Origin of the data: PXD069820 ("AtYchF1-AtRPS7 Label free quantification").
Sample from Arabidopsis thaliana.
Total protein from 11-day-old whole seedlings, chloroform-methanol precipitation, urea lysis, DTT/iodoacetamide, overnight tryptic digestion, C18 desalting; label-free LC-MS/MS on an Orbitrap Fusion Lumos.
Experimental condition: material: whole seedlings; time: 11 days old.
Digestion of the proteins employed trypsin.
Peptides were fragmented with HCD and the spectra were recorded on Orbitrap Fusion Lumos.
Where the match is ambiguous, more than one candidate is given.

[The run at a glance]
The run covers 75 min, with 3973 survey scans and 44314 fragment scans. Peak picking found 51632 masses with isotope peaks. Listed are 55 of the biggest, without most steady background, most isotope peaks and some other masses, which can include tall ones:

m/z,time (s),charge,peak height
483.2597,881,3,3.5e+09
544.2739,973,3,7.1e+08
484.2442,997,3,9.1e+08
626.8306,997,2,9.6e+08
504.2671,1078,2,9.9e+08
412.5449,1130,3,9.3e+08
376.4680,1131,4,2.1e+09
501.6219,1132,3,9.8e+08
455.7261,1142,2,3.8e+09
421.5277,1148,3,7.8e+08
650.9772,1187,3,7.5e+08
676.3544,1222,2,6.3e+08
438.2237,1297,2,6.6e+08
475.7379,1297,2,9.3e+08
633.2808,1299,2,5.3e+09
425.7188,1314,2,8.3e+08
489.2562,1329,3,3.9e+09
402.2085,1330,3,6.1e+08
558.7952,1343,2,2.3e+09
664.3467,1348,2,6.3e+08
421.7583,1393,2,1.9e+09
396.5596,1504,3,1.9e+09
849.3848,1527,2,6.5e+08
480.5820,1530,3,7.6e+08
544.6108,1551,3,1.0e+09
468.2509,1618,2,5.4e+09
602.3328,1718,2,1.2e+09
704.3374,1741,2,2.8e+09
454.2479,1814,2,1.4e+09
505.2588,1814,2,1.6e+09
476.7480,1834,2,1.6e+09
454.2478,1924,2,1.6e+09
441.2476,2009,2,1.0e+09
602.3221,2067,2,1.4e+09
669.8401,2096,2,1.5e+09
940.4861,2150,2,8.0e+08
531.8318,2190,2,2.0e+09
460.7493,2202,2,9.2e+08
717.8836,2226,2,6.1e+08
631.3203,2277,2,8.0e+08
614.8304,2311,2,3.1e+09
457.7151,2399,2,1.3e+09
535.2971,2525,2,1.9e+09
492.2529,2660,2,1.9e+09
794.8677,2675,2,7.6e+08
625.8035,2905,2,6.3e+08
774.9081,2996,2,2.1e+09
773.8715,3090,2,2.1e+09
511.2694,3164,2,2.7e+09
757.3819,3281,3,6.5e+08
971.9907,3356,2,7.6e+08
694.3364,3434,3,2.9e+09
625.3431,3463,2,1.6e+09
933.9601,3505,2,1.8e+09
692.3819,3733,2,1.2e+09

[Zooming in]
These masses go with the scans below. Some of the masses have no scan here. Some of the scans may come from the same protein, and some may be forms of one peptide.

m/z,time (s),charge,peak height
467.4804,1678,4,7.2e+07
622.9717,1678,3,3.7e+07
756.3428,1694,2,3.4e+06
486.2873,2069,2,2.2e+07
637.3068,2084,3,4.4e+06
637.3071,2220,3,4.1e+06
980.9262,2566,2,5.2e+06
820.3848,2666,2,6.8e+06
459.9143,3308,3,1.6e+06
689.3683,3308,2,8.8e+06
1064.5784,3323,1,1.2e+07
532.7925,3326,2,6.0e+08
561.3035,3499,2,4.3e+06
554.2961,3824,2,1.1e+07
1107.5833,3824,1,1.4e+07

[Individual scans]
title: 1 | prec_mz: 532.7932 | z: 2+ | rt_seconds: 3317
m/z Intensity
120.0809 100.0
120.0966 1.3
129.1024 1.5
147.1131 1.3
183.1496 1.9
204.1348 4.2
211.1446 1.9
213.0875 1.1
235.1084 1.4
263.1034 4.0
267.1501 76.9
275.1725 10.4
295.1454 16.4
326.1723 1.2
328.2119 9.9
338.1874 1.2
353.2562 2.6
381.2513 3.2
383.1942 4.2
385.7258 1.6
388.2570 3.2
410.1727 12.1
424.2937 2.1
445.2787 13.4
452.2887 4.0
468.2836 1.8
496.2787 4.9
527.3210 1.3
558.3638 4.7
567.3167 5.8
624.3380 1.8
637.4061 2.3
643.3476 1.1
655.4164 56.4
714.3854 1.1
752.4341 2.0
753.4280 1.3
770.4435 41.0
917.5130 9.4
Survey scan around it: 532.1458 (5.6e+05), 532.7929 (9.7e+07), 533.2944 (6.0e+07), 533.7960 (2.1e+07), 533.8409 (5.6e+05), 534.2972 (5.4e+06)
Proposed peptide: FFDPLGLAGK (99%)
Explained peaks: 120.08 = imm F | 129.10 = y1-H2O | 147.11 = y1 | 183.15 = int(PL-CO) | 204.13 = y2 | 211.14 = int(PL) | 213.09 = int(DP) | 235.11 = int(FD-CO) | 263.10 = int(FD) | 267.15 = a2 | 275.17 = y3 | 295.15 = b2 | 326.17 = int(DPL) | 328.21 = y7^2+ | 381.25 = int(PLGL) | 383.19 = int(DPLG) | 385.73 = y8^2+ | 388.26 = y4 | 410.17 = b3 | 445.28 = y5 | 452.29 = int(PLGLA) | 558.36 = y6 | 655.42 = y7 | 752.43 = y8-H2O | 770.44 = y8 | 917.51 = y9

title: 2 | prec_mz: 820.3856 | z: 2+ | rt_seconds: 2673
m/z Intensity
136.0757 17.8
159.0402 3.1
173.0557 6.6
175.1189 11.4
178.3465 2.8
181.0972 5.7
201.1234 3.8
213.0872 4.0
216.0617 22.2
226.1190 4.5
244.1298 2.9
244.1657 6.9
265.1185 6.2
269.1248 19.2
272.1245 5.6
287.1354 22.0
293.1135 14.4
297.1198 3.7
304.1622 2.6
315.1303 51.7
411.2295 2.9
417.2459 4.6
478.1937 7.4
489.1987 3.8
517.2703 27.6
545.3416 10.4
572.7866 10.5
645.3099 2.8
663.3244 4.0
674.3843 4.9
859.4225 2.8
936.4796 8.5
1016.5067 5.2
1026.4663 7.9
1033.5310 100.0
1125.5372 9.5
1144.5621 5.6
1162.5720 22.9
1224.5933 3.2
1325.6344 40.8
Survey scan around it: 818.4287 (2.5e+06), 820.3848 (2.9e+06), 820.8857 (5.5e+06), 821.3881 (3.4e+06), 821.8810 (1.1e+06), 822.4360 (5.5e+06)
Proposed peptide: [Carbamyl]-DGVYEPDFEKLER (90%)
Explained peaks: 136.08 = imm Y | 159.04 = b1 | 175.12 = y1 | 213.09 = int(PD) | 216.06 = b2 | 265.12 = int(YE-CO) | 287.14 = a3 | 293.11 = int(YE) | 297.12 = b3-H2O | 304.16 = y2 | 315.13 = b3 | 411.23 = y6^2+ | 417.25 = y3 | 478.19 = b4 | 489.20 = int(EPDF) | 517.27 = y8^2+ | 545.34 = y4 | 572.79 = y9-H2O^2+ | 663.32 = y10^2+ | 674.38 = y5 | 936.48 = y7 | 1016.51 = y8-NH3 | 1033.53 = y8 | 1144.56 = y9-H2O | 1162.57 = y9 | 1325.63 = y10

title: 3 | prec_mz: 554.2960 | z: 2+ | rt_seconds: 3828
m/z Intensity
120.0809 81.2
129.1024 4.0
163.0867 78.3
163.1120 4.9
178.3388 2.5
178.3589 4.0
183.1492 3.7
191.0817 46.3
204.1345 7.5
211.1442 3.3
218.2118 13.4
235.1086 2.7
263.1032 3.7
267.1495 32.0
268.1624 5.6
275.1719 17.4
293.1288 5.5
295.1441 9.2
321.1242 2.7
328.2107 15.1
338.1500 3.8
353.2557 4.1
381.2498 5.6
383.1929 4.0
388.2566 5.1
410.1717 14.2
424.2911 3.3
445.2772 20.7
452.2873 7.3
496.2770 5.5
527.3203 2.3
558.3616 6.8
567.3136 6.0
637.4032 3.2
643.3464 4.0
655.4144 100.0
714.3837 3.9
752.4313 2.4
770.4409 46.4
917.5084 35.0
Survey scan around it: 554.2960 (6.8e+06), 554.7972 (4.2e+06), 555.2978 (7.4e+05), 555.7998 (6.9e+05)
Compared with scan 1, this peptide measures about 43.01 Da heavier. Recurring here: scan 1's y3, y4, y5, y6, y7, y7^2+, y8 and y9. Shifted by that mass: that scan's b2 to 338.15.
Proposed peptide: [Carbamyl]-FFDPLGLAGK (85%)
Explained peaks: 120.08 = imm F | 129.10 = y1-H2O | 163.09 = a1 | 183.15 = int(PL-CO) | 191.08 = b1 | 204.13 = y2 | 211.14 = int(PL) | 235.11 = int(FD-CO) | 263.10 = int(FD) | 275.17 = y3 | 328.21 = y7^2+ | 338.15 = b2 | 381.25 = int(PLGL) | 383.19 = int(DPLG) | 388.26 = y4 | 445.28 = y5 | 452.29 = int(PLGLA) | 558.36 = y6 | 655.41 = y7 | 752.43 = y8-H2O | 770.44 = y8 | 917.51 = y9

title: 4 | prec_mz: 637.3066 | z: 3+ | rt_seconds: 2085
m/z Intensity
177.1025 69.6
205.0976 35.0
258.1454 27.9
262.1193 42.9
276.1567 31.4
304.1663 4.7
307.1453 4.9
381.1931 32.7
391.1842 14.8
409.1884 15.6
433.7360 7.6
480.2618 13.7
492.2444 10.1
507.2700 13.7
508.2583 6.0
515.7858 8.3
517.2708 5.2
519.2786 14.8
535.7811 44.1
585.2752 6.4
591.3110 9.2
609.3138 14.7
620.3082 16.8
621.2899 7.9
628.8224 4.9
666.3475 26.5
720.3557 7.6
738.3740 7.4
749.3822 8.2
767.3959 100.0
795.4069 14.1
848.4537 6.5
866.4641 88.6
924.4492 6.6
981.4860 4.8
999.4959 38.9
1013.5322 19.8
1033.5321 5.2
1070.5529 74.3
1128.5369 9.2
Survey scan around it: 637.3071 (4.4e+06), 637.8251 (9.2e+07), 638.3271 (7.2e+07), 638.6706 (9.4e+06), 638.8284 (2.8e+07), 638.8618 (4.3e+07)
Proposed peptide: no reliable match

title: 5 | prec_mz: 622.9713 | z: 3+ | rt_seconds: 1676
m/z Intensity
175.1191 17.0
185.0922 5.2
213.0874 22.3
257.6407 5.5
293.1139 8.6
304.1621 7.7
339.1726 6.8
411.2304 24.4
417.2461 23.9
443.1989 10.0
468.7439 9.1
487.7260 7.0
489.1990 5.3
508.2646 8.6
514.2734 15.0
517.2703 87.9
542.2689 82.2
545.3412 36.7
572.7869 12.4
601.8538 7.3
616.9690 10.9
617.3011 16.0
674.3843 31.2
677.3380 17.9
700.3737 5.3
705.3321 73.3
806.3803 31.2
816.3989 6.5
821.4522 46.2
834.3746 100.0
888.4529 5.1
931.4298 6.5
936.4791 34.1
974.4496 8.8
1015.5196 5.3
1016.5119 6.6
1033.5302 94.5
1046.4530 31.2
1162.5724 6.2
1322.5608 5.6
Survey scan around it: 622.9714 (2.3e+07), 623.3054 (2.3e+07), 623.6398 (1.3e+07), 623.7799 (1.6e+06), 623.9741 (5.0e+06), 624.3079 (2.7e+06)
Compared with scan 2, this peptide measures about 227.14 Da heavier. The peaks in common include that scan's y3, y4, y5, y6^2+, y7, y8, y8^2+ and y9. Moved by the same mass: scan 2's b2 to 443.20 (b4 here), b3 to 542.27 (b5 here), b4 to 705.33 (b6 here).
Proposed peptide: NRDGVYEPDFEKLER (99%)
Explained peaks: 175.12 = y1 | 185.09 = int(PD-CO) | 213.09 = int(PD) | 293.11 = int(YE) | 304.16 = y2 | 411.23 = y6^2+ | 417.25 = y3 | 443.20 = b4 | 468.74 = y7^2+ | 489.20 = int(EPDF) | 508.26 = y8-H2O^2+ | 514.27 = a5 | 517.27 = y8^2+ | 542.27 = b5 | 545.34 = y4 | 572.79 = y9-H2O^2+ | 616.97 = p-H2O^3+ | 617.30 = p-NH3^3+ | 674.38 = y5 | 677.34 = a6 | 705.33 = b6 | 806.38 = a7 | 821.45 = y6 | 834.37 = b7 | 931.43 = b8 | 936.48 = y7 | 1015.52 = y8-H2O | 1016.51 = y8-NH3 | 1033.53 = y8 | 1046.45 = b9 | 1162.57 = y9 | 1322.56 = b11

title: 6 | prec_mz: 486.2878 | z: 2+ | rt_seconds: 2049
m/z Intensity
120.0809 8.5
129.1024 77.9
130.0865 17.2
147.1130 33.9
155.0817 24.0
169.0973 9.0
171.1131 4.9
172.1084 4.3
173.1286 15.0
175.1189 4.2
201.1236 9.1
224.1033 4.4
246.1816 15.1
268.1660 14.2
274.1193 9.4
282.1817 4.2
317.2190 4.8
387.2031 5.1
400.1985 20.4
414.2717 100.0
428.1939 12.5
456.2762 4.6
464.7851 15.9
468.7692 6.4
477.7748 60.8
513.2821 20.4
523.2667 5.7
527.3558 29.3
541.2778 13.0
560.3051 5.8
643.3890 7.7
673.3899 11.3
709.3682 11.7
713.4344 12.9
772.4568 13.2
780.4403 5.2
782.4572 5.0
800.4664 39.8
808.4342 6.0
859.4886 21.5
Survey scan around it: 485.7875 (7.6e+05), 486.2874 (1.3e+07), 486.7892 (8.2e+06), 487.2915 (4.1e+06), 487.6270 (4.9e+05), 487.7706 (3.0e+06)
Proposed peptide: [Carbamyl]-KSWIPAVK (90%)
Explained peaks: 129.10 = y1-H2O | 130.09 = y1-NH3 | 147.11 = y1 | 169.10 = int(PA) | 171.11 = int(AV) | 172.11 = b1 | 246.18 = y2 | 268.17 = int(PAV) | 274.12 = int(SW) | 282.18 = int(IPA) | 317.22 = y3 | 387.20 = int(SWI) | 414.27 = y4 | 428.19 = b3-NH3 | 477.77 = p-NH3^2+ | 527.36 = y5 | 541.28 = b4-NH3 | 709.37 = b6-NH3 | 713.43 = y6 | 782.46 = y7-H2O | 800.47 = y7 | 808.43 = b7-NH3

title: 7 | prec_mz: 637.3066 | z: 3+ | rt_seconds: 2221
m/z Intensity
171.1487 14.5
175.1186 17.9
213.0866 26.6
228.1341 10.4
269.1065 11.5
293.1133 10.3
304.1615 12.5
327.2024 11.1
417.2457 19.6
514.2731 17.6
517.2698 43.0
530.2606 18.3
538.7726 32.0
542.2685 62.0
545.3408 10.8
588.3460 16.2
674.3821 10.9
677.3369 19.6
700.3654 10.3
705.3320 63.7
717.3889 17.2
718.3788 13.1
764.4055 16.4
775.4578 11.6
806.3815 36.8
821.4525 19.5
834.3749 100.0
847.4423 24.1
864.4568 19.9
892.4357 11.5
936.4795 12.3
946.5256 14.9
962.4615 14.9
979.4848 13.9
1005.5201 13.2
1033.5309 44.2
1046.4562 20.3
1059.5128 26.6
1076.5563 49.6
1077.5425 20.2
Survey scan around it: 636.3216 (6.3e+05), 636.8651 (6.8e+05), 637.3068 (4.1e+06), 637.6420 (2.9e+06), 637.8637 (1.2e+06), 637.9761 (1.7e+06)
Against scan 5, the neutral mass is about 43.01 Da heavier. Recurring here: scan 5's b5, b6, b7, b9, y1, y2 and y3. Moved by the same mass, divided by the ion's charge: scan 5's y4 to 588.35, y5 to 717.39, y6 to 864.46, y7 to 979.48, y8^2+ to 538.77.
Proposed peptide: NRDGVYEPDFEK[Carbamyl]LER (90%)
Explained peaks: 175.12 = y1 | 213.09 = int(PD) | 293.11 = int(YE) | 304.16 = y2 | 417.25 = y3 | 514.27 = a5 | 530.26 = y8-NH3^2+ | 538.77 = y8^2+ | 542.27 = b5 | 588.35 = y4 | 677.34 = a6 | 700.37 = y5-NH3 | 705.33 = b6 | 717.39 = y5 | 806.38 = a7 | 834.37 = b7 | 864.46 = y6 | 962.46 = y7-NH3 | 979.48 = y7 | 1046.46 = b9 | 1059.51 = y8-NH3

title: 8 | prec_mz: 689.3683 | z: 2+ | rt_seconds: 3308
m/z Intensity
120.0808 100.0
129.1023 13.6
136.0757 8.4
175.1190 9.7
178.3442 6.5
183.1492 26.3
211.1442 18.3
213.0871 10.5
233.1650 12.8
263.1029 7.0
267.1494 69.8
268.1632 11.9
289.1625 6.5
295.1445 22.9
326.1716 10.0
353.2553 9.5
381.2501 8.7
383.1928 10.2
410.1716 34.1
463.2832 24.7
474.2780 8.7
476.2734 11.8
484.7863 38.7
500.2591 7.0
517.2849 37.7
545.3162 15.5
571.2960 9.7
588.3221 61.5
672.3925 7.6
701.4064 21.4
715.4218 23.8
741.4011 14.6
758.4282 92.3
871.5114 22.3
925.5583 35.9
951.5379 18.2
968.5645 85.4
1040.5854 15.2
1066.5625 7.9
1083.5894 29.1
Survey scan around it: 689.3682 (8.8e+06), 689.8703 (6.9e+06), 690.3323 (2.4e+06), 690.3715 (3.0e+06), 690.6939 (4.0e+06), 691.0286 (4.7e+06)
Relative to scan 1, this peptide measures about 313.15 Da heavier. The peaks in common include scan 1's b2 and b3. Shifted by that mass: scan 1's y2 to 517.28 (y4 here), y3 to 588.32 (y5 here), y4 to 701.41 (y6 here), y5 to 758.43 (y7 here), y6 to 871.51 (y8 here).
Proposed peptide: FFDPLGLAGK[Carbamyl]NR (90%)
Explained peaks: 120.08 = imm F | 175.12 = y1 | 183.15 = int(PL-CO) | 211.14 = int(PL) | 213.09 = int(DP) | 263.10 = int(FD) | 267.15 = a2 | 289.16 = y2 | 295.14 = b2 | 326.17 = int(DPL) | 381.25 = int(PLGL) | 383.19 = int(DPLG) | 410.17 = b3 | 476.27 = y9-NH3^2+ | 484.79 = y9^2+ | 500.26 = y4-NH3 | 517.28 = y4 | 571.30 = y5-NH3 | 588.32 = y5 | 701.41 = y6 | 741.40 = y7-NH3 | 758.43 = y7 | 871.51 = y8 | 951.54 = y9-NH3 | 968.56 = y9 | 1066.56 = y10-NH3 | 1083.59 = y10

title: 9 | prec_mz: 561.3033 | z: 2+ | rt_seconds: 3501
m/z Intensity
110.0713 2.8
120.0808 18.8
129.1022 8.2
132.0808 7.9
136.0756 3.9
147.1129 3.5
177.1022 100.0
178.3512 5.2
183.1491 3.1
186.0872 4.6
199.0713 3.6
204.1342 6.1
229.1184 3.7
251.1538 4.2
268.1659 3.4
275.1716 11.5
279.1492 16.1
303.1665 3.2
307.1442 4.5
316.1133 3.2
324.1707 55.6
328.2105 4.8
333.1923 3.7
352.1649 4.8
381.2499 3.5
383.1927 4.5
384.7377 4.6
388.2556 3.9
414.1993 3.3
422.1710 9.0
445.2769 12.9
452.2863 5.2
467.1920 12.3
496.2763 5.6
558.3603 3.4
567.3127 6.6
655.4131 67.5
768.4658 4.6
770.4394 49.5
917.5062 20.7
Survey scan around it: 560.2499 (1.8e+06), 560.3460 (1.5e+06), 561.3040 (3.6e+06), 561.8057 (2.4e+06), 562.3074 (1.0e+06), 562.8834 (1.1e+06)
Against scan 1, the neutral mass is about 57.02 Da heavier. The peaks in common include that scan's y3, y4, y5, y6, y7, y7^2+, y8 and y9. Shifted by that mass: scan 1's b2 to 352.16, b3 to 467.19.
Proposed peptide: [Carbamidomethyl]-FFDPLGLAGK (85%)
Explained peaks: 120.08 = imm F | 129.10 = y1-H2O | 147.11 = y1 | 177.10 = a1 | 204.13 = y2 | 268.17 = int(PLG) | 275.17 = y3 | 324.17 = a2 | 328.21 = y7^2+ | 352.16 = b2 | 381.25 = int(PLGL) | 383.19 = int(DPLG) | 388.26 = y4 | 445.28 = y5 | 452.29 = int(PLGLA) | 467.19 = b3 | 558.36 = y6 | 655.41 = y7 | 770.44 = y8 | 917.51 = y9

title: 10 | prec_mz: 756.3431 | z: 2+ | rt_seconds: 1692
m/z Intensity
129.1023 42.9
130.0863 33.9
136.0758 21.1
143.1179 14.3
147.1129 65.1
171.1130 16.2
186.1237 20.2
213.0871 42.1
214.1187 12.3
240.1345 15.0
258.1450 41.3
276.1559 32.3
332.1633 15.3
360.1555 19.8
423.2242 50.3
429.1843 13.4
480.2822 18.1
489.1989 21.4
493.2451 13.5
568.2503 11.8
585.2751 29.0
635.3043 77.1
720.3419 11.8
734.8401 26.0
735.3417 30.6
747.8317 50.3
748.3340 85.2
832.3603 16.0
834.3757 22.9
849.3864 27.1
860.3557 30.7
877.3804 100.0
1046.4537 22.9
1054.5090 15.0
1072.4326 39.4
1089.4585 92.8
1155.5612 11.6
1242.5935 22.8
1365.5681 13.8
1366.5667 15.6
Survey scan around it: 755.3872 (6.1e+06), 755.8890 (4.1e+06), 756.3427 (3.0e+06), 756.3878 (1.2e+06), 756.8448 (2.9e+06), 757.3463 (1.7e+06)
Proposed peptide: [Carbamyl]-NRDGVYEPDFEK (70%)
Explained peaks: 129.10 = y1-H2O | 130.09 = y1-NH3 | 136.08 = imm Y | 147.11 = y1 | 213.09 = int(PD) | 258.15 = y2-H2O | 276.16 = y2 | 360.16 = int(PDF) | 423.22 = y3 | 429.18 = b3 | 489.20 = int(EPDF) | 568.25 = b5-NH3 | 585.28 = b5 | 635.30 = y5 | 720.34 = a6 | 747.83 = p-NH3^2+ | 748.33 = b6 | 849.39 = a7 | 860.36 = b7-NH3 | 877.38 = b7 | 1072.43 = b9-NH3 | 1089.46 = b9 | 1365.57 = b11 | 1366.57 = b11 13C

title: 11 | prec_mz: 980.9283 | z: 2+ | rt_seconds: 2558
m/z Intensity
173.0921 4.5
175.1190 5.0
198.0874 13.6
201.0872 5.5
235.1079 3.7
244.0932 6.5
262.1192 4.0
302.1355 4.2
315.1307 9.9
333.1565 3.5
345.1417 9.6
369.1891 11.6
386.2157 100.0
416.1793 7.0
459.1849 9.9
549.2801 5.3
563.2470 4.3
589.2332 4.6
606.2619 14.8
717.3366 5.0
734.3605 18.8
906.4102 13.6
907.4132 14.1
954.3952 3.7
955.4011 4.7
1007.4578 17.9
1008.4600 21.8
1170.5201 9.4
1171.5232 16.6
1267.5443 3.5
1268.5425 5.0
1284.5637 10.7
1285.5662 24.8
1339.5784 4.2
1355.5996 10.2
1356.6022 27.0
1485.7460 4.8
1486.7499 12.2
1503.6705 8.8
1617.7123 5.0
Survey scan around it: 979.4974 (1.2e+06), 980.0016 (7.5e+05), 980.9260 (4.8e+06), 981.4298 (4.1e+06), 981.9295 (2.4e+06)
Proposed peptide: [Carbamyl]-TAENFANYTGDQGYPGGR (80%)
Explained peaks: 173.09 = int(AE-CO) | 175.12 = y1 | 198.09 = b2-H2O | 201.09 = int(AE) | 244.09 = int(EN) | 262.12 = int(NF) | 315.13 = int(AEN) | 333.16 = int(NFA) | 345.14 = b3 | 369.19 = y4-NH3 | 386.22 = y4 | 459.18 = b4 | 549.28 = y5 | 589.23 = b5-NH3 | 717.34 = y7-NH3 | 734.36 = y7 | 906.41 = y9 | 907.41 = y9 13C | 954.40 = b8 | 1007.46 = y10 | 1008.46 = y10 13C | 1170.52 = y11 | 1267.54 = y12-NH3 | 1268.54 = y12-NH3 13C | 1284.56 = y12 | 1355.60 = y13

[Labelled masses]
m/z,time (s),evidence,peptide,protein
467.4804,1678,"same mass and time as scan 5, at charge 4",NRDGVYEPDFEKLER,"Chlorophyll a-b binding protein, chloroplastic (A0A654EA44)"
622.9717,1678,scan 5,NRDGVYEPDFEKLER,"Chlorophyll a-b binding protein, chloroplastic (A0A654EA44)"
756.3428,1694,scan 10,[Carbamyl]-NRDGVYEPDFEK (uncertain),"Chlorophyll a-b binding protein, chloroplastic (A0A654EA44), if the peptide is right"
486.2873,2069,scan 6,[Carbamyl]-KSWIPAVK,"Chlorophyll a-b binding protein, chloroplastic (A0A654EA44)"
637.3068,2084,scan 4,unassigned,-
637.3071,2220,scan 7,NRDGVYEPDFEK[Carbamyl]LER,"Chlorophyll a-b binding protein, chloroplastic (A0A654EA44)"
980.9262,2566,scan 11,[Carbamyl]-TAENFANYTGDQGYPGGR (uncertain),"Chlorophyll a-b binding protein, chloroplastic (A0A654EA44), if the peptide is right"
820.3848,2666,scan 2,[Carbamyl]-DGVYEPDFEKLER,"Chlorophyll a-b binding protein, chloroplastic (A0A654EA44)"
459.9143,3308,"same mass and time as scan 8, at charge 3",FFDPLGLAGK[Carbamyl]NR,"Chlorophyll a-b binding protein, chloroplastic (A0A654EA44)"
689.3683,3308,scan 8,FFDPLGLAGK[Carbamyl]NR,"Chlorophyll a-b binding protein, chloroplastic (A0A654EA44)"
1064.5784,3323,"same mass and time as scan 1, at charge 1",FFDPLGLAGK,"Chlorophyll a-b binding protein, chloroplastic (A0A654EA44)"
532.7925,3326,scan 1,FFDPLGLAGK,"Chlorophyll a-b binding protein, chloroplastic (A0A654EA44)"
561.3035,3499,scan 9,[Carbamidomethyl]-FFDPLGLAGK,"Chlorophyll a-b binding protein, chloroplastic (A0A654EA44)"
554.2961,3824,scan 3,[Carbamyl]-FFDPLGLAGK,"Chlorophyll a-b binding protein, chloroplastic (A0A654EA44)"
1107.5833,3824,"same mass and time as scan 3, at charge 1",[Carbamyl]-FFDPLGLAGK,"Chlorophyll a-b binding protein, chloroplastic (A0A654EA44)"

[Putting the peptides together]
- Scans 1, 2, 3, 5, 6, 7, 8 and 9: 5 peptides of Chlorophyll a-b binding protein, chloroplastic (AN1_LOCUS1714, A0A654EA44). These scans cover residues 55-62 and 199-223 of its 258 residues. Scans 10 and 11 may belong here too.